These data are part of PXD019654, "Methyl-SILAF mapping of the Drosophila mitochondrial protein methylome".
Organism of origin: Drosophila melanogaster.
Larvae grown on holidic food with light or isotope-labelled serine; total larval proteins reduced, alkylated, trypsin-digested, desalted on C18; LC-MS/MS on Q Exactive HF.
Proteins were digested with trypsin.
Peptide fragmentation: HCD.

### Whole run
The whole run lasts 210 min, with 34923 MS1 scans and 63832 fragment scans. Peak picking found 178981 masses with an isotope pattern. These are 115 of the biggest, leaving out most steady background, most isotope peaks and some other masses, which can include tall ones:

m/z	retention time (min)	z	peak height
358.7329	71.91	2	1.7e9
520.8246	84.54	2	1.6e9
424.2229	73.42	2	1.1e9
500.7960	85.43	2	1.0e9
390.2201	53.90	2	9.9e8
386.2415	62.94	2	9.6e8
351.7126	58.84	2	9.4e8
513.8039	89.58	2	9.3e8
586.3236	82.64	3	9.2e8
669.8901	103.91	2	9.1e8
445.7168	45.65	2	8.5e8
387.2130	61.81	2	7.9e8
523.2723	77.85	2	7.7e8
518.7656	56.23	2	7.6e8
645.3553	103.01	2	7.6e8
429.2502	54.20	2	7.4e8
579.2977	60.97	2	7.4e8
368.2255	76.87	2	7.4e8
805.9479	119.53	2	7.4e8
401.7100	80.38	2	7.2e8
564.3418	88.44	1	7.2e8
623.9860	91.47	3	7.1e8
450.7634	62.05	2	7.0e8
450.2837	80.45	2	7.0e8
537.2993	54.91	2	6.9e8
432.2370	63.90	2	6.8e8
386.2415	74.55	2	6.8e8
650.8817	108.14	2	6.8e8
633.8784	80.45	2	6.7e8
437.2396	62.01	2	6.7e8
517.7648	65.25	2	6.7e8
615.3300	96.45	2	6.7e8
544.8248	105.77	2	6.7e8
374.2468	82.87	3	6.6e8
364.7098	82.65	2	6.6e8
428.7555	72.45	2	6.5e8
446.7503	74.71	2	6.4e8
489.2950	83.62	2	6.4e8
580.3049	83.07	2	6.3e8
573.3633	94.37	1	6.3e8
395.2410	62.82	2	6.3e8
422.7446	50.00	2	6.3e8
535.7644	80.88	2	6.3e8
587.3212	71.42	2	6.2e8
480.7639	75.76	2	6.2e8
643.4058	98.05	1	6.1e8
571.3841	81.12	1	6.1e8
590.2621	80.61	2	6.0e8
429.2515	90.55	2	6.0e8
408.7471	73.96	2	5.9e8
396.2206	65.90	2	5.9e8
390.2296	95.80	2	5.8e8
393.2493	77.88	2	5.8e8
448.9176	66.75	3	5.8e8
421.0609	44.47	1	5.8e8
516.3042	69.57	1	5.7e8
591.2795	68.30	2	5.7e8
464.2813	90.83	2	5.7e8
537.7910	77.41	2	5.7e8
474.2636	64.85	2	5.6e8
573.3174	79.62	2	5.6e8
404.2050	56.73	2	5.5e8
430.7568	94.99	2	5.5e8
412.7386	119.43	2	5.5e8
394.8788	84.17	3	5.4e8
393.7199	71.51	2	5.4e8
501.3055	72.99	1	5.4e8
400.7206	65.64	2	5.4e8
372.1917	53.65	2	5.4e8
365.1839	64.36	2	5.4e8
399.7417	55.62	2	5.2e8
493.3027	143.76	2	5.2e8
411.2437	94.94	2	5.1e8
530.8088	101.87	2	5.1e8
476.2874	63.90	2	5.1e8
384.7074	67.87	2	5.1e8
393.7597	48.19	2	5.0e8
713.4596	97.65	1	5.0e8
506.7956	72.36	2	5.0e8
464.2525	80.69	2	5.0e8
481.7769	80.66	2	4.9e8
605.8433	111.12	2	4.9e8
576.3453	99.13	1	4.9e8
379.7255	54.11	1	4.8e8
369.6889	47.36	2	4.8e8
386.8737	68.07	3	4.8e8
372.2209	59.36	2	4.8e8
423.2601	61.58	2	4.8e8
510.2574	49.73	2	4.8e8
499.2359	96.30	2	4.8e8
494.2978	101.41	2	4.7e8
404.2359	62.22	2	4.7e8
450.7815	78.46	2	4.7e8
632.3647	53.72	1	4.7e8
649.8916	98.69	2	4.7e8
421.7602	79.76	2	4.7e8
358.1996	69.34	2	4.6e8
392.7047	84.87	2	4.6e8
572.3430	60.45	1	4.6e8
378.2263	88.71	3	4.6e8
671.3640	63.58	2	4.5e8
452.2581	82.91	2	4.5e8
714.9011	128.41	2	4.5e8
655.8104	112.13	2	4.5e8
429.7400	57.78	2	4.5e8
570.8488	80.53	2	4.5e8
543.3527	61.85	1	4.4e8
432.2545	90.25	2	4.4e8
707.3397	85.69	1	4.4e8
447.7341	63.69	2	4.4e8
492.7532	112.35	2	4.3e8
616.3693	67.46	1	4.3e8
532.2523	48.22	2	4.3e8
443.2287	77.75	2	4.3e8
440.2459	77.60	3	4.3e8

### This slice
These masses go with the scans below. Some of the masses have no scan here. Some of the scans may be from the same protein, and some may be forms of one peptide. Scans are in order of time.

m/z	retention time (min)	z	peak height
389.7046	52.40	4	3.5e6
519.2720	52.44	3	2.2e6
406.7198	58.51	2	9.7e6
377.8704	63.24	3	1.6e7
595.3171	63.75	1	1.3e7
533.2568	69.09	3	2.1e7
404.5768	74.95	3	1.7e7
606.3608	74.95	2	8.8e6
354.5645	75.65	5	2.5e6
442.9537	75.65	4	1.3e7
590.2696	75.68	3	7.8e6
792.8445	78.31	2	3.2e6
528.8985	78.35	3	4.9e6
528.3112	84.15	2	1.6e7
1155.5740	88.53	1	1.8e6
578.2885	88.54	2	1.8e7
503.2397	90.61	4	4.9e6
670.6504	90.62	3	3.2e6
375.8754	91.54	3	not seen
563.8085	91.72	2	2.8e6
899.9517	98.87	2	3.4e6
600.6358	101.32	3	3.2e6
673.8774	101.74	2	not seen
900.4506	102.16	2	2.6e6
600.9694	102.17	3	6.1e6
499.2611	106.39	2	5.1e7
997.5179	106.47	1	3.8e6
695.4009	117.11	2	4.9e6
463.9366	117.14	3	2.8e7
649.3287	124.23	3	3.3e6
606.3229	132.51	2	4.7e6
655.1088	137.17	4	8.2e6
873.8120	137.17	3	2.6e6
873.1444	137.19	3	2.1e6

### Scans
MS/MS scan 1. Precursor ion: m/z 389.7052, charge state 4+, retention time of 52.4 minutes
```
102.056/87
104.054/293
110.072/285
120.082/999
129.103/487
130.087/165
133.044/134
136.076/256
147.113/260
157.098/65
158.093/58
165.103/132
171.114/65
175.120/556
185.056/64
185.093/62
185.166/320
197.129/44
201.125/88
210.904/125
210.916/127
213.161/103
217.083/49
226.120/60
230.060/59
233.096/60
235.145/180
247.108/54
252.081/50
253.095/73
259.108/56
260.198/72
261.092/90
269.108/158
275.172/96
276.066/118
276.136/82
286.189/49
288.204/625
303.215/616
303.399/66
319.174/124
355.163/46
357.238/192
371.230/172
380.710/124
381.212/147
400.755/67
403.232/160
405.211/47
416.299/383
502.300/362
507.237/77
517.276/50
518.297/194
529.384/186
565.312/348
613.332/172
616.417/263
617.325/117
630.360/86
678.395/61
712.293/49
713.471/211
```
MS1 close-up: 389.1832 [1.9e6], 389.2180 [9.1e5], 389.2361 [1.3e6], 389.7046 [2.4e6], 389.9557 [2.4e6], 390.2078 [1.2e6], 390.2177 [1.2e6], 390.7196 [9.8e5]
Sequence: MHDKDESPSLLKR
Posterior probability: 99%
Alternative assignments: none
Source protein: a variant or close relative of Electrogenic aspartate/glutamate antiporter Aralar, mitochondrial (Aralar, Q9VA73)
Annotation: 303.215 is y2 | 175.120 is y1 | 416.299 is y3 | 104.054 is Imm-M | 110.072 is Imm-H | 616.417 is y5 | 713.471 is y6 | 357.238 is y6 2+ | 529.384 is y4 | 269.108 is b2 | 102.056 is Imm-E | 400.755 is y7 2+ | 158.093 is y1-NH3 | 286.189 is y2-NH3

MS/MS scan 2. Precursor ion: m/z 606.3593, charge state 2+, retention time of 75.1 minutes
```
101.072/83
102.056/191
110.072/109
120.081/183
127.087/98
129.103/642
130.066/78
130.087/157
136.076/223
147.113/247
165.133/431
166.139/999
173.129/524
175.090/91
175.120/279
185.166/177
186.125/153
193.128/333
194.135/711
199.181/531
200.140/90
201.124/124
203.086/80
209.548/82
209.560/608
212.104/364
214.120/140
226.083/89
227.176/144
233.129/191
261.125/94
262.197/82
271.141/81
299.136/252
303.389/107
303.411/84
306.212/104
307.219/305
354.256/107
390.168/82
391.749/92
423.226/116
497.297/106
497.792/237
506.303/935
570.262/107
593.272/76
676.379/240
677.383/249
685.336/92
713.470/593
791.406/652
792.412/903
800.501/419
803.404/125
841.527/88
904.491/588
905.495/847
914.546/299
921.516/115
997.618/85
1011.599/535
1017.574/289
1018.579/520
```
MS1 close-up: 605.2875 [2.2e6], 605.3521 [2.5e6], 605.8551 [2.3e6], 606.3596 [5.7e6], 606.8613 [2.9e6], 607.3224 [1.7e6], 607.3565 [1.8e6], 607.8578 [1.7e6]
Sequence: SLPNSPSLLKR
Posterior probability: 99%
Alternative assignments: none
Source protein: a variant or close relative of Electrogenic aspartate/glutamate antiporter Aralar, mitochondrial (Aralar, Q9VA73)
Annotation: 506.303 is y9 2+ | 713.470 is y6 | 1011.599 is y9 | 173.129 is a2 | 800.501 is y7 | 914.546 is y8 | 175.120 is y1 | 299.136 is internal-PNS | 497.792 is y9-NH3 2+ | 201.124 is b2 | 497.297 is y9-H2O 2+ | 391.749 is y7-H2O 2+

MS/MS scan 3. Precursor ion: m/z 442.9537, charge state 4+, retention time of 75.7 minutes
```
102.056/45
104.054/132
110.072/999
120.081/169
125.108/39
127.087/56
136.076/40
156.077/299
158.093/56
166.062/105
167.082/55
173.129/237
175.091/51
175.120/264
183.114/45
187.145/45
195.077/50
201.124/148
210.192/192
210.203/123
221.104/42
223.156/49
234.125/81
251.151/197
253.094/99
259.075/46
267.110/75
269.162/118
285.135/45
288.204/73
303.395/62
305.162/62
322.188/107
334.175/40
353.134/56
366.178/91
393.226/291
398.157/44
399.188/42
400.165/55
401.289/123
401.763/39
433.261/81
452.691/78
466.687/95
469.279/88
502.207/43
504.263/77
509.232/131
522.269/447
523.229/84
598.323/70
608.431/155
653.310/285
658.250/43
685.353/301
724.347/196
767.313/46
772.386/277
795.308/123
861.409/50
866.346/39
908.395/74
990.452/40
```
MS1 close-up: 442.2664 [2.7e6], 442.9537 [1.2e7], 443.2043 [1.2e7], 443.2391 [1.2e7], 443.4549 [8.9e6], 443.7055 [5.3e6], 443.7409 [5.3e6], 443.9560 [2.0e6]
Sequence: LHDFHEEHAMEAFR
Posterior probability: 99%
Alternative assignments: none
Source protein: Electrogenic aspartate/glutamate antiporter Aralar, mitochondrial (Aralar, Q9VA73)
Annotation: 110.072 is Imm-H | 522.269 is y4 | 393.226 is y3 | 653.310 is y5 | 175.120 is y1 | 251.151 is b2 | 724.347 is y6 | 120.081 is Imm-F | 104.054 is Imm-M | 322.188 is y2 | 253.094 is internal-HD | 366.178 is b3 | 523.229 is b8 2+ | 504.263 is y4-H2O | 267.110 is internal-HE | 908.395 is b7 | 305.162 is y2-NH3 | 158.093 is y1-NH3 | 400.165 is internal-HDF | 861.409 is y7 | 223.156 is a2 | 102.056 is Imm-E | 285.135 is internal-FH | 990.452 is y8

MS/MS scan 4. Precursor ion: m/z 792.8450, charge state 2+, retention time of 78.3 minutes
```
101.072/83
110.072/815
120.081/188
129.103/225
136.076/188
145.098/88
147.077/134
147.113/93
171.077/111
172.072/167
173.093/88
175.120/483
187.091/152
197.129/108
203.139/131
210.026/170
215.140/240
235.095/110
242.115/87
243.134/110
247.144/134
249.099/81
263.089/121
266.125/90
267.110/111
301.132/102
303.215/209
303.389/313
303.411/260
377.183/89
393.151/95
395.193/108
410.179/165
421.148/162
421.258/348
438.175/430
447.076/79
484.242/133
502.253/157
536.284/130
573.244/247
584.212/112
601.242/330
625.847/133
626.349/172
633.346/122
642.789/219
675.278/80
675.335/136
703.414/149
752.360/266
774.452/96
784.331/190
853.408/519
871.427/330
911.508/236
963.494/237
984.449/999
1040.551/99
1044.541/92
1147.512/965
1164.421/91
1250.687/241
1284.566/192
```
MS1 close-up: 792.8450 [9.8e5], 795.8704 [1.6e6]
Sequence: NGEHYMTSEDFVR
Posterior probability: 99%
Alternative assignments: none
Source protein: Electrogenic aspartate/glutamate antiporter Aralar, mitochondrial (Aralar, Q9VA73)
Annotation: 984.449 is y8 | 1147.512 is y9 | 110.072 is Imm-H | 853.408 is y7 | 175.120 is y1 | 438.175 is b4 | 421.258 is y3 | 601.242 is b5 | 752.360 is y6 | 573.244 is a5 | 642.789 is y10 2+ | 1284.566 is y10 | 784.331 is prec-NH3 2+ | 120.081 is Imm-F | 136.076 is Imm-Y | 172.072 is b2 | 410.179 is a4 | 421.148 is b4-NH3 | 247.144 is internal-FV | 536.284 is y4 | 584.212 is b5-NH3 | 267.110 is internal-EH | 301.132 is internal-HY | 1164.421 is b10 | 249.099 is internal-EH-H2O

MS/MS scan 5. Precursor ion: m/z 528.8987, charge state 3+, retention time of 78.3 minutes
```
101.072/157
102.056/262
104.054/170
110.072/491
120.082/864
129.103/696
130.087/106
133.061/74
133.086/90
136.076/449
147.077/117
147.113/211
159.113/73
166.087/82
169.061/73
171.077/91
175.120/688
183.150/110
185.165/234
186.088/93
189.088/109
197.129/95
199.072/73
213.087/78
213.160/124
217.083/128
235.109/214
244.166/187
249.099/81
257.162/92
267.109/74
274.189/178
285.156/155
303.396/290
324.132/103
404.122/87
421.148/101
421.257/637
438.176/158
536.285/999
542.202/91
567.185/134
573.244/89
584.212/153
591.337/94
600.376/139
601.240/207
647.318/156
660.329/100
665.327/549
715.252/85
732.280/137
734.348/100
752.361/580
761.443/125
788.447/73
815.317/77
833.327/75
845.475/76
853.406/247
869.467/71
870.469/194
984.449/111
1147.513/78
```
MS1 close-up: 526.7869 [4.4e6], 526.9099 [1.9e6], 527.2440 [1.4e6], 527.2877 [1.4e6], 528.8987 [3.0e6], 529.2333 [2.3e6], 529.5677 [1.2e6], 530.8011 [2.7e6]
Same neutral mass as scan 4, in a different charge state and at about the same time. The peaks in common include that scan's b5, y1, y3, y4, y6, y7, y8 and y9.
Sequence: NGEHYMTSEDFVR
Posterior probability: 99%
Alternative assignments: none
Source protein: Electrogenic aspartate/glutamate antiporter Aralar, mitochondrial (Aralar, Q9VA73)
Annotation: 536.285 is y4 | 120.082 is Imm-F | 175.120 is y1 | 421.257 is y3 | 752.361 is y6 | 665.327 is y5 | 110.072 is Imm-H | 136.076 is Imm-Y | 102.056 is Imm-E | 853.406 is y7 | 601.240 is b5 | 274.189 is y2 | 104.054 is Imm-M | 438.176 is b4 | 647.318 is y5-H2O | 584.212 is b5-NH3 | 732.280 is b6 | 217.083 is internal-SE | 984.449 is y8 | 189.088 is internal-TS | 324.132 is internal-GEH | 421.148 is b4-NH3 | 734.348 is y6-H2O | 257.162 is y2-NH3 | 171.077 is internal-TS-H2O | 573.244 is a5 | 715.252 is b6-NH3 | 249.099 is internal-EH-H2O | 1147.513 is y9 | 815.317 is b7-H2O | 833.327 is b7 | 267.109 is internal-EH | 199.072 is internal-SE-H2O

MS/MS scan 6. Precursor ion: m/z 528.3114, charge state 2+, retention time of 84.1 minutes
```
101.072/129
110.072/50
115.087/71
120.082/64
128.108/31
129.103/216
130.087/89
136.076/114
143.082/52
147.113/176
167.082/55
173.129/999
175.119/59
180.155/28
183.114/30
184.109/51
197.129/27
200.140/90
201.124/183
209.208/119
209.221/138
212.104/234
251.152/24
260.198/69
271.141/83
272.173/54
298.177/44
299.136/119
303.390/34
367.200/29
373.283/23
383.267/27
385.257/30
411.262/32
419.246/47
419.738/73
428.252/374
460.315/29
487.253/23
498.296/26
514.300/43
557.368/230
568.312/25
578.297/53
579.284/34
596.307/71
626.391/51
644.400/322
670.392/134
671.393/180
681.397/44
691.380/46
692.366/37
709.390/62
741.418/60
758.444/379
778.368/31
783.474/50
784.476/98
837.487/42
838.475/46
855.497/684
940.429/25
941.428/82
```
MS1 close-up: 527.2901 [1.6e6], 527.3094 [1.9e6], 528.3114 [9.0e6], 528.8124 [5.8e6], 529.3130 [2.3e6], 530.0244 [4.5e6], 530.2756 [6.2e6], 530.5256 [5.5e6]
Relative to scan 2, the neutral mass is about 156.10 Da lighter. Shared peaks include scan 2's b2. Moved by the same mass, divided by the ion's charge: scan 2's y6 to 557.368 (y5 here), y7 to 644.400 (y6 here), y8 to 758.444 (y7 here), y9 to 855.497 (y8 here), y9 2+ to 428.252 (y8 2+ here).
Sequence: SLPNSPSLLK
Posterior probability: 99%
Alternative assignments: none
Source protein: a variant or close relative of Electrogenic aspartate/glutamate antiporter Aralar, mitochondrial (Aralar, Q9VA73)
Annotation: 173.129 is a2 | 855.497 is y8 | 758.444 is y7 | 428.252 is y8 2+ | 644.400 is y6 | 212.104 is internal-PN | 557.368 is y5 | 129.103 is y1-H2O | 201.124 is b2 | 147.113 is y1 | 299.136 is internal-PNS | 130.087 is y1-NH3 | 419.738 is y8-NH3 2+ | 596.307 is b6 | 260.198 is y2 | 741.418 is y7-NH3 | 578.297 is b6-H2O | 184.109 is internal-PN-CO | 626.391 is y6-H2O | 419.246 is y8-H2O 2+ | 838.475 is y8-NH3 | 298.177 is b3 | 837.487 is y8-H2O | 579.284 is b6-NH3 | 411.262 is internal-PSLL | 183.114 is b2-H2O | 460.315 is y4 | 568.312 is a6 | 373.283 is y3

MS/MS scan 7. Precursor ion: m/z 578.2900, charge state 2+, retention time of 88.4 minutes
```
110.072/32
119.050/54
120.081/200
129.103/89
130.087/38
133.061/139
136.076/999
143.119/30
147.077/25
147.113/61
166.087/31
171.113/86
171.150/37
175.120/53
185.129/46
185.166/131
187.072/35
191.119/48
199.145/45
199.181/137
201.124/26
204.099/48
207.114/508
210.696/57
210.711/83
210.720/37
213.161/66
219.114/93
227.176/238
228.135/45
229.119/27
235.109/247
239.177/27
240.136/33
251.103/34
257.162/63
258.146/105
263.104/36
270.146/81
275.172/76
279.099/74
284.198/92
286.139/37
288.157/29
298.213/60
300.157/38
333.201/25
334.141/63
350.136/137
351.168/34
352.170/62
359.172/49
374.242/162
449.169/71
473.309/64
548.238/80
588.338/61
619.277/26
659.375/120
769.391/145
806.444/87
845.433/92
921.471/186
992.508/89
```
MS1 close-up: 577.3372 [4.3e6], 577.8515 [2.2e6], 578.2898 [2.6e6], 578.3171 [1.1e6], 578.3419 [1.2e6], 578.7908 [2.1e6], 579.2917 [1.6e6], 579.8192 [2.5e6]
Sequence: YADFADVVQK
Posterior probability: 99%
Alternative assignments: none
Source protein: Electrogenic aspartate/glutamate antiporter Aralar, mitochondrial (Aralar, Q9VA73)
Annotation: 136.076 is Imm-Y | 207.114 is a2 | 235.109 is b2 | 120.081 is Imm-F | 921.471 is y8 | 374.242 is y3 | 350.136 is b3 | 659.375 is y6 | 258.146 is y2-NH3 | 219.114 is internal-FA | 992.508 is y9 | 129.103 is y1-H2O | 806.444 is y7 | 275.172 is y2 | 449.169 is internal-DFAD | 473.309 is y4 | 334.141 is internal-ADF | 257.162 is y2-H2O | 147.113 is y1 | 588.338 is y5 | 191.119 is internal-FA-CO | 228.135 is internal-VQ | 199.145 is internal-VV | 130.087 is y1-NH3 | 171.150 is internal-VV-CO | 286.139 is internal-ADV | 263.104 is internal-DF | 187.072 is internal-AD

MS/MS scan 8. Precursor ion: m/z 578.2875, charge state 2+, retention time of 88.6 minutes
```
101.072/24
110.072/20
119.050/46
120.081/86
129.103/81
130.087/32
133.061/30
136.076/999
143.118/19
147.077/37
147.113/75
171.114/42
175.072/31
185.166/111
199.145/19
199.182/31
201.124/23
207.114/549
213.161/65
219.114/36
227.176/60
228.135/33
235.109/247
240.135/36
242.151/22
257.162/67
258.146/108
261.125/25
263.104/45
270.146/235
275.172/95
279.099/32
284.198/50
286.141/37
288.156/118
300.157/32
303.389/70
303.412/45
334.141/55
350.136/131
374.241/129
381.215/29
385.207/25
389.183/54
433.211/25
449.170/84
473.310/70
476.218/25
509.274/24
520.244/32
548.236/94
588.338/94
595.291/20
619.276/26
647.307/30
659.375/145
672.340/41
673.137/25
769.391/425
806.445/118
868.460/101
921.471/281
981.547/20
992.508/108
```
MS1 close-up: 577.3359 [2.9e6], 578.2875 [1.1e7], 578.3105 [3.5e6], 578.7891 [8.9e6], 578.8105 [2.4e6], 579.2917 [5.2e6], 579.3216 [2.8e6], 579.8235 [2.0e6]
The same precursor as scan 7 and at about the same time. The peaks in common include that scan's y2, y3, y4, y5, y6, y7, y8 and y9.
Sequence: YADFADVVQK
Posterior probability: 99%
Alternative assignments: none
Source protein: Electrogenic aspartate/glutamate antiporter Aralar, mitochondrial (Aralar, Q9VA73)
Annotation: 136.076 is Imm-Y | 207.114 is a2 | 921.471 is y8 | 235.109 is b2 | 659.375 is y6 | 350.136 is b3 | 374.241 is y3 | 806.445 is y7 | 992.508 is y9 | 258.146 is y2-NH3 | 275.172 is y2 | 588.338 is y5 | 120.081 is Imm-F | 449.170 is internal-DFAD | 129.103 is y1-H2O | 147.113 is y1 | 473.310 is y4 | 257.162 is y2-H2O | 334.141 is internal-ADF | 263.104 is internal-DF | 286.141 is internal-ADV | 219.114 is internal-FA | 228.135 is internal-VQ | 130.087 is y1-NH3 | 433.211 is internal-FADV | 385.207 is internal-ADVV | 101.072 is Imm-Q | 199.145 is internal-VV

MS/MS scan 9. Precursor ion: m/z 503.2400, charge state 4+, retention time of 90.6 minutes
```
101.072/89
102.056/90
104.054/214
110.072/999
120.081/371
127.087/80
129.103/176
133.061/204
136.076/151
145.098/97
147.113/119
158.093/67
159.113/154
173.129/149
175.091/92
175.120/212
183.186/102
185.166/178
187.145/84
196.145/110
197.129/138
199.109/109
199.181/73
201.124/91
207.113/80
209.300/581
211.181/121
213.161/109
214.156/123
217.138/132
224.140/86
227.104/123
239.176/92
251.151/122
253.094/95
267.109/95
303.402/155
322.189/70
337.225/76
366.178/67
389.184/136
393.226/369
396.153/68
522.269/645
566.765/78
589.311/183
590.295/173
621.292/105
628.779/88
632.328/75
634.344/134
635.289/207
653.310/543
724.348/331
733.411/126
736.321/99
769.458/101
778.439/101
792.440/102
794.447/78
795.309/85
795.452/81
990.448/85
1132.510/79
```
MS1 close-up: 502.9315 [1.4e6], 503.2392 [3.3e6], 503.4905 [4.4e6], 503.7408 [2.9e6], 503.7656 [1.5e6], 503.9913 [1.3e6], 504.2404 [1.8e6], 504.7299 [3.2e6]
Relative to scan 3, this peptide measures about 241.15 Da heavier. Shared peaks include scan 3's y1, y2, y3, y4, y5, y6 and y8.
Sequence: QLLHDFHEEHAMEAFR
Posterior probability: 99%
Alternative assignments: none
Source protein: Electrogenic aspartate/glutamate antiporter Aralar, mitochondrial (Aralar, Q9VA73)
Annotation: 110.072 is Imm-H | 522.269 is y4 | 653.310 is y5 | 120.081 is Imm-F | 393.226 is y3 | 724.348 is y6 | 104.054 is Imm-M | 175.120 is y1 | 589.311 is b5-H2O | 590.295 is b5-NH3 | 214.156 is a2 | 251.151 is internal-LH | 736.321 is b12-NH3 2+ | 267.109 is internal-HE | 253.094 is internal-HD | 102.056 is Imm-E | 101.072 is a1 | 628.779 is y10 2+ | 224.140 is b2-H2O | 990.448 is y8 | 1132.510 is b9-NH3 | 566.765 is b9-NH3 2+ | 337.225 is b3-H2O | 322.189 is y2 | 396.153 is internal-HEE | 158.093 is y1-NH3 | 366.178 is internal-LHD

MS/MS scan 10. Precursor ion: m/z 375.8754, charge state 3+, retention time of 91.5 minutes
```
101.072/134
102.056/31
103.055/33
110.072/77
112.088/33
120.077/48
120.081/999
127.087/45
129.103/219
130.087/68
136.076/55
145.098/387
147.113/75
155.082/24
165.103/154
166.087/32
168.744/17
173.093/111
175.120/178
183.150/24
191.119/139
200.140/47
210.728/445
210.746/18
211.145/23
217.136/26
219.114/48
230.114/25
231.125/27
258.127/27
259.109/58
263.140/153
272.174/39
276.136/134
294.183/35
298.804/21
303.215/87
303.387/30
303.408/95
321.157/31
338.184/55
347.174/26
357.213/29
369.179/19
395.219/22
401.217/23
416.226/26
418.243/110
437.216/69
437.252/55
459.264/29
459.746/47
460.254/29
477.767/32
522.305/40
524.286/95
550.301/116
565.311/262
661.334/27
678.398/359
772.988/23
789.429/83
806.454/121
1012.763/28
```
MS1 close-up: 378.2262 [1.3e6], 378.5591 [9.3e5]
Sequence: TAFQLFDRK
Posterior probability: 99%
Alternative assignments: none
Source protein: Electrogenic aspartate/glutamate antiporter Aralar, mitochondrial (Aralar, Q9VA73)
Annotation: 120.081 is Imm-F | 145.098 is a2 | 678.398 is y5 | 565.311 is y4 | 129.103 is y1-H2O | 191.119 is internal-AF-CO | 276.136 is internal-FQ | 101.072 is Imm-Q | 806.454 is y6 | 173.093 is b2 | 418.243 is y3 | 303.215 is y2 | 789.429 is y6-NH3 | 147.113 is y1 | 130.087 is y1-NH3 | 219.114 is internal-AF | 112.088 is Imm-R-NH3 | 460.254 is internal-AFQL | 347.174 is internal-AFQ | 155.082 is b2-H2O | 401.217 is y3-NH3 | 395.219 is y6-NH3 2+

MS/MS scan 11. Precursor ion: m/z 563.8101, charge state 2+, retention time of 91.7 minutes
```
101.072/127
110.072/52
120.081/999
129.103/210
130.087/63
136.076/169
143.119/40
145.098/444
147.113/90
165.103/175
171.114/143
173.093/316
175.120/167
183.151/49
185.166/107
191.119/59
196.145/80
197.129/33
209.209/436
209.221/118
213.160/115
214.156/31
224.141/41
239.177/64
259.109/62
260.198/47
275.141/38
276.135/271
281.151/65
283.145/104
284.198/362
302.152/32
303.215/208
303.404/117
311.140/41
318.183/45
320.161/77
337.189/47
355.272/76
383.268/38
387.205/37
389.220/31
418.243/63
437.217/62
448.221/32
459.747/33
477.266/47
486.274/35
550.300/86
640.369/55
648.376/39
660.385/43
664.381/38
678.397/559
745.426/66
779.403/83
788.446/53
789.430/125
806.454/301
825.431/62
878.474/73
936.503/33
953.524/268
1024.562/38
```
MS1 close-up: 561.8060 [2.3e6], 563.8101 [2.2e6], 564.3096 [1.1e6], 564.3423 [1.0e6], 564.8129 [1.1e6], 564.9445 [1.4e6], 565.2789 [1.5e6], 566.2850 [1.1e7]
Sequence: TAFQLFDRK with an M+1 precursor
Posterior probability: 99%
Alternative assignments: none
Source protein: Electrogenic aspartate/glutamate antiporter Aralar, mitochondrial (Aralar, Q9VA73)
Annotation: 120.081 is Imm-F | 678.397 is y5 | 145.098 is a2 | 173.093 is b2 | 806.454 is y6 | 276.135 is internal-FQ | 953.524 is y7 | 129.103 is y1-H2O | 303.215 is y2 | 101.072 is Imm-Q | 789.430 is y6-NH3 | 147.113 is y1 | 320.161 is b3 | 418.243 is y3 | 130.087 is y1-NH3 | 788.446 is y6-H2O | 477.266 is y7 2+ | 660.385 is y5-H2O | 1024.562 is y8 | 936.503 is y7-NH3 | 448.221 is b4 | 302.152 is b3-H2O | 389.220 is internal-FQL

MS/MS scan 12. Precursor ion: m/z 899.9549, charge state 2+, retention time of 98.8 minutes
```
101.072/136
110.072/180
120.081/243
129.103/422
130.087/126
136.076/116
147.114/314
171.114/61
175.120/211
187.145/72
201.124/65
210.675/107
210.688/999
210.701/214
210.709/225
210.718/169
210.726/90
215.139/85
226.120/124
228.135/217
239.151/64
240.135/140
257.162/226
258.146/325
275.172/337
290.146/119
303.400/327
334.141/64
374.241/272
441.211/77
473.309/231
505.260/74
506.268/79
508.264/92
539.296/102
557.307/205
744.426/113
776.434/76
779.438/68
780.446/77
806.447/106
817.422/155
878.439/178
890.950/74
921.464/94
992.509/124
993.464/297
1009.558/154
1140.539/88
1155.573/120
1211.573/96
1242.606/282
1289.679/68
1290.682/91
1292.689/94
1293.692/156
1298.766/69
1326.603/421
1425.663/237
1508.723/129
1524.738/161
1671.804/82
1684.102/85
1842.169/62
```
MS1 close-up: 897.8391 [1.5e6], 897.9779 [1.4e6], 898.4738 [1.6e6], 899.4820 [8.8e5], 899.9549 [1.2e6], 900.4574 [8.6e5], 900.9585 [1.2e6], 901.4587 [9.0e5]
Against scan 7, this peptide measures about 643.33 Da heavier. Shared peaks include scan 7's y1, y2, y3, y4, y7, y8 and y9. Moved by the same mass: scan 7's b2 to 878.439 (b9 here), b3 to 993.464 (b10 here).
Sequence: KGNGTVSYADFADVVQK
Posterior probability: 99%
Alternative assignments: none
Source protein: Electrogenic aspartate/glutamate antiporter Aralar, mitochondrial (Aralar, Q9VA73)
Annotation: 129.103 is y1-H2O | 1326.603 is b13 | 275.172 is y2 | 258.146 is y2-NH3 | 147.114 is y1 | 993.464 is b10 | 1242.606 is y11 | 374.241 is y3 | 120.081 is Imm-F | 1425.663 is b14 | 473.309 is y4 | 257.162 is y2-H2O | 228.135 is internal-VQ | 557.307 is b6 | 878.439 is b9 | 1524.738 is b15 | 101.072 is Imm-Q | 130.087 is y1-NH3 | 992.509 is y9 | 1155.573 is y10 | 136.076 is Imm-Y | 806.447 is y7 | 539.296 is b6-H2O | 1211.573 is b12 | 921.464 is y8 | 1140.539 is b11 | 441.211 is b5-NH3 | 890.950 is prec-H2O 2+ | 201.124 is internal-TV | 334.141 is internal-ADF

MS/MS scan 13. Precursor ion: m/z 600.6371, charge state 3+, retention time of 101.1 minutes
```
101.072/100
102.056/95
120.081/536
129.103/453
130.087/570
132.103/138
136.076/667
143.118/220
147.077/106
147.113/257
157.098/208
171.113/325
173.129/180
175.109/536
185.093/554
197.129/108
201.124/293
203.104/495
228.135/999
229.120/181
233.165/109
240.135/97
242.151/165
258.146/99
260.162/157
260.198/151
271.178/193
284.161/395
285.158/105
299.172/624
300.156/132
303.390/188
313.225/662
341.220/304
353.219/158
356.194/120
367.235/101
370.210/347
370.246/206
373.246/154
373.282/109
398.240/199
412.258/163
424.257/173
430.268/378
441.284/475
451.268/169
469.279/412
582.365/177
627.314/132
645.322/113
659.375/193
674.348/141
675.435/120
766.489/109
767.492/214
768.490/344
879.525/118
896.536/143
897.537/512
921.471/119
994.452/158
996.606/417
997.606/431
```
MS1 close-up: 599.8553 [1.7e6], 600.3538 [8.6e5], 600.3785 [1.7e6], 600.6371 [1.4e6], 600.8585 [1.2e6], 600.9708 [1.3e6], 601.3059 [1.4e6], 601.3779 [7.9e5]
Compared with scan 12, this peptide measures about 0.99 Da heavier. Shared peaks include that scan's y1 and y8. Moved by the same mass: scan 12's b10 to 994.452.
Sequence: KGN[Deamidated]GTVSYADFADVVQK
Posterior probability: 65%
Alternative assignments: something unlisted 35%
Source protein: Electrogenic aspartate/glutamate antiporter Aralar, mitochondrial (Aralar, Q9VA73), if the peptide is right
Annotation: 136.076 is Imm-Y | 130.087 is y1-NH3 | 120.081 is Imm-F | 129.103 is y1-H2O | 147.113 is y1 | 659.375 is y6 | 994.452 is b10 | 627.314 is b7-H2O | 921.471 is y8 | 645.322 is b7 | 101.072 is Imm-Q | 258.146 is y2-NH3

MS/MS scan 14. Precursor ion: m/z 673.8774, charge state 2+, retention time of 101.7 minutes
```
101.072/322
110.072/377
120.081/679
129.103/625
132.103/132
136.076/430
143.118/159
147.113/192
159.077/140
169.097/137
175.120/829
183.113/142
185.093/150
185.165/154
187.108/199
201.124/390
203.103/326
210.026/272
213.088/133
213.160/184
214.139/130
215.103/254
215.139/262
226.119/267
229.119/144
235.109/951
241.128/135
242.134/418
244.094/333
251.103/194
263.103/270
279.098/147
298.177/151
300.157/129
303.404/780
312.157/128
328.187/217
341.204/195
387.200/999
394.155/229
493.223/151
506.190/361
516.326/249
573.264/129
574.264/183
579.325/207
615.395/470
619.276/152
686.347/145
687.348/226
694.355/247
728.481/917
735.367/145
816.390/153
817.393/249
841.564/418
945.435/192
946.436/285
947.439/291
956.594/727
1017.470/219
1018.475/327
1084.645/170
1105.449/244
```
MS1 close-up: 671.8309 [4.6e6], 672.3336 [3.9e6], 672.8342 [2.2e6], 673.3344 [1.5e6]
Sequence: DFQDIIVNVKR
Posterior probability: 99%
Alternative assignments: none
Source protein: Electrogenic aspartate/glutamate antiporter Aralar, mitochondrial (Aralar, Q9VA73)
Annotation: 235.109 is a2 | 728.481 is y6 | 175.120 is y1 | 956.594 is y8 | 120.081 is Imm-F | 615.395 is y5 | 841.564 is y7 | 506.190 is b4 | 101.072 is Imm-Q | 263.103 is b2 | 516.326 is y4 | 1084.645 is y9 | 619.276 is b5

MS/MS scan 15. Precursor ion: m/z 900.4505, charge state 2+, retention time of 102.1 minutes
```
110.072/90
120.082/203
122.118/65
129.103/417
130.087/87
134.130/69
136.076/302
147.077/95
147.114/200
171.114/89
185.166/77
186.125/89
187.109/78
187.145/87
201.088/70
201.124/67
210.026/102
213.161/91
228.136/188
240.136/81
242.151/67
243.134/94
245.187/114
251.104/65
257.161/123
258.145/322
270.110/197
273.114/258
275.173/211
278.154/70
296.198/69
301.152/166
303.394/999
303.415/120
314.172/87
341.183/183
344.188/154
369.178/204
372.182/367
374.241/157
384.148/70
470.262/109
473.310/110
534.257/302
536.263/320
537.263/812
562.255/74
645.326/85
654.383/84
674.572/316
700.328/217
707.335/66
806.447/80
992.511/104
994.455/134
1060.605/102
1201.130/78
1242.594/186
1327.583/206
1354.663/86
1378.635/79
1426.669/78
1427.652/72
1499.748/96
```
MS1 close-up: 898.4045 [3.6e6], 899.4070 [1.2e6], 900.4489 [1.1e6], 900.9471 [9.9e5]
Against scan 12, this peptide measures about 0.99 Da heavier. Shared peaks include that scan's y1, y2, y3, y4, y7, y9 and y11. Moved by the same mass: that scan's b10 to 994.455, b13 to 1327.583, b14 to 1426.669.
Sequence: KGN[Deamidated]GTVSYADFADVVQK
Posterior probability: 98%
Alternative assignments: none
Source protein: Electrogenic aspartate/glutamate antiporter Aralar, mitochondrial (Aralar, Q9VA73)
Annotation: 129.103 is y1-H2O | 258.145 is y2-NH3 | 136.076 is Imm-Y | 275.173 is y2 | 1327.583 is b13 | 120.082 is Imm-F | 147.114 is y1 | 1242.594 is y11 | 301.152 is b3 | 374.241 is y3 | 994.455 is b10 | 257.161 is y2-H2O | 473.310 is y4 | 992.511 is y9 | 1499.748 is y14 | 186.125 is b2 | 314.172 is internal-DVV | 130.087 is y1-NH3 | 645.326 is b7 | 806.447 is y7 | 1426.669 is b14 | 562.255 is b11-H2O 2+

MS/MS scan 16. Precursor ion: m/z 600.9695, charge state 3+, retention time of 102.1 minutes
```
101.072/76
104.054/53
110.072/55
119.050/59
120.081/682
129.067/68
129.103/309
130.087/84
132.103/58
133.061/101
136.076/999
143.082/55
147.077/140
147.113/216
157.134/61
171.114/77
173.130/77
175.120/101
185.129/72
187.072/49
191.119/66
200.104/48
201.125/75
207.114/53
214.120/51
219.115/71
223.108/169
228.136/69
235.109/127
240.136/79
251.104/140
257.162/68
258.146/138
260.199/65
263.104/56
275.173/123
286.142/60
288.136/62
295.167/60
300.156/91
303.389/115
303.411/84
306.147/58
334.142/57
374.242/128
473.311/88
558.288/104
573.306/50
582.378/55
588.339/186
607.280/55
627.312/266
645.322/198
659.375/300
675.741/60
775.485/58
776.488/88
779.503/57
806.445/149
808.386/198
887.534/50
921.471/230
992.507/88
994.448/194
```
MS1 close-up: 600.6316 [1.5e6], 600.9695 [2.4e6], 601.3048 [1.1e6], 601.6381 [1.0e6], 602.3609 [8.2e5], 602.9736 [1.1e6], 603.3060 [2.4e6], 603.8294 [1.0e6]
Sequence: KGN[Deamidated]GTVSYADFADVVQK with an M+1 precursor
Posterior probability: 90%
Alternative assignments: none
Source protein: Electrogenic aspartate/glutamate antiporter Aralar, mitochondrial (Aralar, Q9VA73)
Annotation: 136.076 is Imm-Y | 120.081 is Imm-F | 129.103 is y1-H2O | 659.375 is y6 | 627.312 is b7-H2O | 921.471 is y8 | 147.113 is y1 | 645.322 is b7 | 808.386 is b8 | 994.448 is b10 | 588.339 is y5 | 223.108 is internal-SY-CO | 806.445 is y7 | 251.104 is internal-SY | 258.146 is y2-NH3 | 374.242 is y3 | 235.109 is internal-YA | 275.173 is y2 | 558.288 is b6 | 992.507 is y9 | 473.311 is y4 | 130.087 is y1-NH3 | 173.130 is internal-TV-CO | 101.072 is Imm-Q | 201.125 is internal-TV | 219.115 is internal-FA | 228.136 is internal-VQ | 257.162 is y2-H2O | 191.119 is internal-FA-CO | 286.142 is internal-ADV | 334.142 is internal-ADF | 263.104 is internal-DF | 207.114 is internal-YA-CO | 187.072 is internal-AD

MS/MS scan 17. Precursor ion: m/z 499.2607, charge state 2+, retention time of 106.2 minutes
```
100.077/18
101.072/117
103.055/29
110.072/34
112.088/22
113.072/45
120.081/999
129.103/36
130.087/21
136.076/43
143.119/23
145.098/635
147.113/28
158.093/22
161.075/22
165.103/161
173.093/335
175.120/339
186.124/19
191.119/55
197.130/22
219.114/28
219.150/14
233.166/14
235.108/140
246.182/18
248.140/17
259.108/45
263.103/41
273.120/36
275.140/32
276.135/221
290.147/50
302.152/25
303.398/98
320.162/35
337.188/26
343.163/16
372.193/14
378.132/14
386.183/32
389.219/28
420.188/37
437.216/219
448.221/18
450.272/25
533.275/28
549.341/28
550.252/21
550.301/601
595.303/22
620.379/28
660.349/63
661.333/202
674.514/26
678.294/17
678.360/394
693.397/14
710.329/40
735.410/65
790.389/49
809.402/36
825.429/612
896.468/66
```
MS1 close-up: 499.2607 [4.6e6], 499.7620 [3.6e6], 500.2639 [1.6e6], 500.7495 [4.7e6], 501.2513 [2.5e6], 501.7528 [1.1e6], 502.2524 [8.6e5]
Relative to scan 10, this peptide measures about 128.10 Da lighter. The peaks in common include that scan's b2. Moved by the same mass: that scan's y2 to 175.120 (y1 here), y3 to 290.147 (y2 here), y4 to 437.216 (y3 here), y5 to 550.301 (y4 here), y6 to 678.360 (y5 here).
Sequence: TAFQLFDR
Posterior probability: 99%
Alternative assignments: none
Source protein: Electrogenic aspartate/glutamate antiporter Aralar, mitochondrial (Aralar, Q9VA73)
Annotation: 120.081 is Imm-F | 145.098 is a2 | 825.429 is y6 | 550.301 is y4 | 678.360 is y5 | 175.120 is y1 | 173.093 is b2 | 276.135 is internal-FQ | 437.216 is y3 | 661.333 is y5-NH3 | 235.108 is internal-FD-CO | 101.072 is Imm-Q | 896.468 is y7 | 660.349 is y5-H2O | 191.119 is internal-AF-CO | 290.147 is y2 | 263.103 is internal-FD | 420.188 is y3-NH3 | 273.120 is y2-NH3 | 320.162 is b3 | 219.114 is internal-AF | 533.275 is y4-NH3 | 389.219 is internal-FQL | 302.152 is b3-H2O | 112.088 is Imm-R-NH3 | 158.093 is y1-NH3 | 448.221 is b4 | 248.140 is internal-FQ-CO

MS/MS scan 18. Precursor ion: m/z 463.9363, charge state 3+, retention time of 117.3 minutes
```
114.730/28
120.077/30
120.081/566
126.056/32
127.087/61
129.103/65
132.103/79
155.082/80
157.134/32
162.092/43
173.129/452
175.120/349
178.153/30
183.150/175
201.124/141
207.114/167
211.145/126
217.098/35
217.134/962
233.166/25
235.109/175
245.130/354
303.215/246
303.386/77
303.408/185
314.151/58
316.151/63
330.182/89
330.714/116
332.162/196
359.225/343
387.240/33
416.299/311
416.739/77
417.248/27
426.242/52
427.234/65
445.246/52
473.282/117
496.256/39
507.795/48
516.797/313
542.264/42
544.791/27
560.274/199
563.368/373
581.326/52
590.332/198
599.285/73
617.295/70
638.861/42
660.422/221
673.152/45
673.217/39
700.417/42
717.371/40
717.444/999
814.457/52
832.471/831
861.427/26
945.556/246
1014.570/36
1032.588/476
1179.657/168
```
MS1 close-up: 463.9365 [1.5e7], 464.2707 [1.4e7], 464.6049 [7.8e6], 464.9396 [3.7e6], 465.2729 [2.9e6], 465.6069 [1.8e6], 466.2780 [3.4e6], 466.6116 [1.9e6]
Sequence: IPFSLDGPFIKR
Posterior probability: 99%
Alternative assignments: none
Source protein: Electrogenic aspartate/glutamate antiporter Aralar, mitochondrial (Aralar, Q9VA73)
Annotation: 717.444 is y6 | 217.134 is internal-PF-CO | 832.471 is y7 | 120.081 is Imm-F | 1032.588 is y9 | 173.129 is internal-SL-CO | 563.368 is y4 | 245.130 is internal-PF | 175.120 is y1 | 359.225 is y6 2+ | 516.797 is y9 2+ | 416.299 is y3 | 303.215 is y2 | 945.556 is y8 | 660.422 is y5 | 560.274 is internal-PFSLD | 590.332 is y10 2+ | 332.162 is internal-PFS | 235.109 is internal-FS | 183.150 is a2 | 1179.657 is y10 | 207.114 is internal-FS-CO | 201.124 is internal-SL | 211.145 is b2 | 473.282 is y8 2+ | 330.714 is y5 2+ | 155.082 is internal-GP | 416.739 is y7 2+ | 617.295 is internal-PFSLDG | 427.234 is b4-H2O | 316.151 is internal-SLD | 127.087 is internal-GP-CO | 314.151 is internal-PFS-H2O | 814.457 is y7-H2O | 581.326 is y10-H2O 2+ | 426.242 is y11 3+ | 445.246 is b4 | 507.795 is y9-H2O 2+ | 638.861 is y11 2+ | 700.417 is y6-NH3 | 1014.570 is y9-H2O | 217.098 is internal-FS-H2O | 417.248 is a4

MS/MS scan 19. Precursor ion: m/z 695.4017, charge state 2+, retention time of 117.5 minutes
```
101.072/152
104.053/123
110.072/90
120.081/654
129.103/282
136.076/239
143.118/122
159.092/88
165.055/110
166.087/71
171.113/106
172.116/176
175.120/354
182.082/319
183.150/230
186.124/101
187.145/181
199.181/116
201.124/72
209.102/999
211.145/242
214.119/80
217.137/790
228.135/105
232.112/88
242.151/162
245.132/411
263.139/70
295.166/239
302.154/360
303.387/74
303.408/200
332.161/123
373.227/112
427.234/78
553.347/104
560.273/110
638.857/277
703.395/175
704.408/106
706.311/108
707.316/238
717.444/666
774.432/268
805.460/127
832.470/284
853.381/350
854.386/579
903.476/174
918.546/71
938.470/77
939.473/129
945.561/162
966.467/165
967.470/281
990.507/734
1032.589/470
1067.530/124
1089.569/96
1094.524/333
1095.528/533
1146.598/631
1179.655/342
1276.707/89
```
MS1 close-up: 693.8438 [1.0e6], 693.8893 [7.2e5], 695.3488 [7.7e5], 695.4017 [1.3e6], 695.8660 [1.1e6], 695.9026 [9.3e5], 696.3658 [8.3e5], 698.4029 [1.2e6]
The same neutral mass as scan 18, in a different charge state and at about the same time. The peaks in common include scan 18's b2, y1, y6, y7, y8, y9, y10 and y11 2+.
Sequence: IPFSLDGPFIKR
Posterior probability: 99%
Alternative assignments: none
Source protein: Electrogenic aspartate/glutamate antiporter Aralar, mitochondrial (Aralar, Q9VA73)
Annotation: 717.444 is y6 | 120.081 is Imm-F | 1032.589 is y9 | 175.120 is y1 | 1179.655 is y10 | 832.470 is y7 | 638.857 is y11 2+ | 211.145 is b2 | 183.150 is a2 | 945.561 is y8 | 332.161 is internal-PFS | 560.273 is internal-PFSLD | 1276.707 is y11 | 427.234 is b4-H2O

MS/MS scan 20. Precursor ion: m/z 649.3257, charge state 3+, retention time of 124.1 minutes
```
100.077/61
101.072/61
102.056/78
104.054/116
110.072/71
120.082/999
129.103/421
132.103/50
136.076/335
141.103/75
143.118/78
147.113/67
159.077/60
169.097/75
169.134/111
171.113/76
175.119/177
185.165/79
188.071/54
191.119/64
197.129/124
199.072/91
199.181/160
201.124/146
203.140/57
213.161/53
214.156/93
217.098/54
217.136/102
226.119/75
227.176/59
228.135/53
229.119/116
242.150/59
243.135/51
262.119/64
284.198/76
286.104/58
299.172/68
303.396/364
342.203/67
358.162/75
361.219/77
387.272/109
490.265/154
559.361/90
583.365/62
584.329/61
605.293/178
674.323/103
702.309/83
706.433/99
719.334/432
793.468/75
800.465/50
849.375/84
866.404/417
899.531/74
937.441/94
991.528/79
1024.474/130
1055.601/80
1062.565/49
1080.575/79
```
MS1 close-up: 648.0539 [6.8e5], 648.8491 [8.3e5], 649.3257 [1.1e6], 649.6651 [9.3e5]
Sequence: KFLGLFSESAFNDESVR
Posterior probability: 90%
Alternative assignments: none
Source protein: Electrogenic aspartate/glutamate antiporter Aralar, mitochondrial (Aralar, Q9VA73)
Annotation: 120.082 is Imm-F | 719.334 is y6 | 866.404 is y7 | 605.293 is y5 | 175.119 is y1 | 490.265 is y4 | 1024.474 is y9 | 706.433 is b6 | 937.441 is y8 | 559.361 is b5 | 849.375 is y7-NH3 | 702.309 is y6-NH3 | 991.528 is b9-H2O | 1080.575 is b10 | 143.118 is internal-LG-CO | 102.056 is Imm-E | 361.219 is y3 | 171.113 is internal-LG | 284.198 is internal-LGL | 793.468 is b7 | 262.119 is internal-FN | 159.077 is internal-SA | 1062.565 is b10-H2O

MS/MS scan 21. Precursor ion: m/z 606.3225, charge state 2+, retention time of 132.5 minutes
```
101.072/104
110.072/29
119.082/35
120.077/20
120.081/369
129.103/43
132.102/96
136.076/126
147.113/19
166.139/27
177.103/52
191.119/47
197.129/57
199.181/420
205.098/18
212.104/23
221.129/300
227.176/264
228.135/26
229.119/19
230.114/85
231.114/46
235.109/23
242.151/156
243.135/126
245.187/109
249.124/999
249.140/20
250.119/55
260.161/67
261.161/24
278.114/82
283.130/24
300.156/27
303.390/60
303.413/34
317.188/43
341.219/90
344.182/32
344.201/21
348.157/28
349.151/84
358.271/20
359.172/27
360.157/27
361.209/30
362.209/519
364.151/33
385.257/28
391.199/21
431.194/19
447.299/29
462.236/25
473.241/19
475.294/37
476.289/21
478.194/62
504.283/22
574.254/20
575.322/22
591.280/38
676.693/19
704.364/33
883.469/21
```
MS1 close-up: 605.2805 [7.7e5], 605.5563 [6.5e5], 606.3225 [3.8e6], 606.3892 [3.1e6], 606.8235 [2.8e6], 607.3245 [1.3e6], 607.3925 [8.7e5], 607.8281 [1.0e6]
Sequence: LINYAEFTQL
Posterior probability: 99%
Alternative assignments: none
Source protein: Electrogenic aspartate/glutamate antiporter Aralar, mitochondrial (Aralar, Q9VA73)
Annotation: 199.181 is a2 | 120.081 is Imm-F | 227.176 is b2 | 242.151 is y2-H2O | 243.135 is y2-NH3 | 136.076 is Imm-Y | 101.072 is Imm-Q | 132.102 is y1 | 341.219 is b3 | 349.151 is internal-NYA | 260.161 is y2 | 478.194 is internal-NYAE | 704.364 is b6 | 364.151 is internal-YAE | 344.182 is y3-NH3 | 361.209 is y3 | 348.157 is internal-AEF | 462.236 is internal-INYA | 504.283 is b4 | 575.322 is b5 | 476.289 is a4 | 391.199 is internal-INY

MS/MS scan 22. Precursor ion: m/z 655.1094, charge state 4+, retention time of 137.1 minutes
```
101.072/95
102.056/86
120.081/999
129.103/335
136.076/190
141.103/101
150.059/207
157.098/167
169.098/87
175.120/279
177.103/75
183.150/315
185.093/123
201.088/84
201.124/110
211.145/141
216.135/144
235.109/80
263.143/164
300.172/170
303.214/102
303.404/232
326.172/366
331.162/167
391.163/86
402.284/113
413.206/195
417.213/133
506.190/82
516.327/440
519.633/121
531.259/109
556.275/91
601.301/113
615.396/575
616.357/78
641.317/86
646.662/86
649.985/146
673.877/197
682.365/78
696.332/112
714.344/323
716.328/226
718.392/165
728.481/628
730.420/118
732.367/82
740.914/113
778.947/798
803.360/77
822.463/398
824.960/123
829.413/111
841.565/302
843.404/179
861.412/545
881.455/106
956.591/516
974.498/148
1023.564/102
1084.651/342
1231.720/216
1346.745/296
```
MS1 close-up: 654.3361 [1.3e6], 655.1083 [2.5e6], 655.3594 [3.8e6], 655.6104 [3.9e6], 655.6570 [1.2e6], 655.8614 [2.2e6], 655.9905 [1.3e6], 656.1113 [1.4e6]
Compared with scan 14, this peptide measures about 1270.67 Da heavier. Shared peaks include that scan's y1, y4, y5, y6, y7, y8 and y9.
Sequence: SKDPAGTGFISPLDFQDIIVNVKR
Posterior probability: 99%
Alternative assignments: none
Source protein: Electrogenic aspartate/glutamate antiporter Aralar, mitochondrial (Aralar, Q9VA73)
Annotation: 120.081 is Imm-F | 778.947 is y13 2+ | 728.481 is y6 | 615.396 is y5 | 861.412 is b9 | 956.591 is y8 | 516.327 is y4 | 822.463 is y14 2+ | 326.172 is internal-PLD | 1084.651 is y9 | 714.344 is b8 | 183.150 is internal-PL-CO | 841.565 is y7 | 1346.745 is y11 | 175.120 is y1 | 716.328 is internal-PLDFQD | 1231.720 is y10 | 673.877 is y11 2+ | 413.206 is internal-SPLD | 843.404 is b9-H2O | 331.162 is b3 | 157.098 is internal-SP-CO | 974.498 is b10 | 216.135 is b2 | 211.145 is internal-PL | 185.093 is internal-SP | 519.633 is y13 3+ | 730.420 is y12 2+ | 601.301 is internal-PLDFQ | 402.284 is y3 | 696.332 is b8-H2O | 201.124 is internal-IS | 531.259 is internal-PAGTGF | 303.214 is y2 | 141.103 is internal-PA-CO | 101.072 is Imm-Q | 556.275 is b6 | 169.098 is internal-PA | 391.163 is internal-DFQ | 506.190 is internal-DFQD

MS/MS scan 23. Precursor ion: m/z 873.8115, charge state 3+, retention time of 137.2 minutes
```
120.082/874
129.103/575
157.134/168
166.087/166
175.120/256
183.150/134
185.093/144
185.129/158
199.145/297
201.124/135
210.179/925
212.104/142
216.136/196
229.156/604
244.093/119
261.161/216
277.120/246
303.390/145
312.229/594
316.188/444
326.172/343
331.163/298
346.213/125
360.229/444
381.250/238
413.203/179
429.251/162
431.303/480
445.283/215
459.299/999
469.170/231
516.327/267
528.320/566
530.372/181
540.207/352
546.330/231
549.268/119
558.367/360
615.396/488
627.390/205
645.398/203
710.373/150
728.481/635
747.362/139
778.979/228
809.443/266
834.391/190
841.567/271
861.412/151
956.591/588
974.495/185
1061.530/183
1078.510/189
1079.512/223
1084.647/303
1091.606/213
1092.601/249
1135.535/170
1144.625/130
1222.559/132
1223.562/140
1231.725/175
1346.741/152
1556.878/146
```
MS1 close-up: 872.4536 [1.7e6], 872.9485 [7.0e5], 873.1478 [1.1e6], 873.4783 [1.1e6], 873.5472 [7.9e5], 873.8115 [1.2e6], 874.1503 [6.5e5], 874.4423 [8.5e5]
Sequence: SKDPAGTGFISPLDFQDIIVNVKR with an M+2 precursor
Posterior probability: 99%
Alternative assignments: none
Source protein: Electrogenic aspartate/glutamate antiporter Aralar, mitochondrial (Aralar, Q9VA73)
Annotation: 120.082 is Imm-F | 728.481 is y6 | 956.591 is y8 | 615.396 is y5 | 326.172 is internal-PLD | 1084.647 is y9 | 331.163 is b3 | 841.567 is y7 | 516.327 is y4 | 175.120 is y1 | 216.136 is b2 | 974.495 is b10 | 1061.530 is b11 | 413.203 is internal-SPLD | 1231.725 is y10 | 166.087 is b3 2+ | 1346.741 is y11 | 861.412 is b9 | 1556.878 is y13

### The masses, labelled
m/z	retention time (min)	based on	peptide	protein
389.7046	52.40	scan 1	MHDKDESPSLLKR	a variant or close relative of Aralar
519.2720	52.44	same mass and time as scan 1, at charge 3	MHDKDESPSLLKR	a variant or close relative of Aralar
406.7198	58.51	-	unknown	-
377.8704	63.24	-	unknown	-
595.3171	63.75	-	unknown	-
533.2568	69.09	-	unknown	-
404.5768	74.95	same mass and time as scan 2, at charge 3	SLPNSPSLLKR	a variant or close relative of Aralar
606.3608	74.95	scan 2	SLPNSPSLLKR	a variant or close relative of Aralar
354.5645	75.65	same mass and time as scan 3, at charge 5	LHDFHEEHAMEAFR	Aralar
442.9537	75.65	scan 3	LHDFHEEHAMEAFR	Aralar
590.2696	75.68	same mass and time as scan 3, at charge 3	LHDFHEEHAMEAFR	Aralar
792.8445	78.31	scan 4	NGEHYMTSEDFVR	Aralar
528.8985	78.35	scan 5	NGEHYMTSEDFVR	Aralar
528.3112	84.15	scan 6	SLPNSPSLLK	a variant or close relative of Aralar
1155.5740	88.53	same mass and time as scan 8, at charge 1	YADFADVVQK	Aralar
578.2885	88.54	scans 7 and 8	YADFADVVQK	Aralar
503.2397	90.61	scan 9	QLLHDFHEEHAMEAFR	Aralar
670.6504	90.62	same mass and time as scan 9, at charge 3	QLLHDFHEEHAMEAFR	Aralar
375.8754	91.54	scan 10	TAFQLFDRK	Aralar
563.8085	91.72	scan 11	TAFQLFDRK with an M+1 precursor	Aralar
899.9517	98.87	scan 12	KGNGTVSYADFADVVQK	Aralar
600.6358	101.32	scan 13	KGN[Deamidated]GTVSYADFADVVQK (uncertain)	Aralar, if the peptide is right
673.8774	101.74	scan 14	DFQDIIVNVKR	Aralar
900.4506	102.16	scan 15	KGN[Deamidated]GTVSYADFADVVQK	Aralar
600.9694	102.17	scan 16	KGN[Deamidated]GTVSYADFADVVQK with an M+1 precursor	Aralar
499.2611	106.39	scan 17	TAFQLFDR	Aralar
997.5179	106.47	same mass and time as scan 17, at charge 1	TAFQLFDR	Aralar
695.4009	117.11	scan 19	IPFSLDGPFIKR	Aralar
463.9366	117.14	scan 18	IPFSLDGPFIKR	Aralar
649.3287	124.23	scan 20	KFLGLFSESAFNDESVR	Aralar
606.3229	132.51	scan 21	LINYAEFTQL	Aralar
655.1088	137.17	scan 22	SKDPAGTGFISPLDFQDIIVNVKR	Aralar
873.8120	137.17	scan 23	SKDPAGTGFISPLDFQDIIVNVKR with an M+2 precursor	Aralar
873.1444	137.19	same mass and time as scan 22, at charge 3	SKDPAGTGFISPLDFQDIIVNVKR	Aralar

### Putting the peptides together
- Scans 1, 2, 3, 4, 5, 6, 7, 8, 9, 10, 11, 12, 14, 15, 16, 17, 18, 19, 20, 21, 22 and 23: 15 peptides of Electrogenic aspartate/glutamate antiporter Aralar, mitochondrial (Aralar, Q9VA73) or of its close relatives. Scan 13 may belong here too.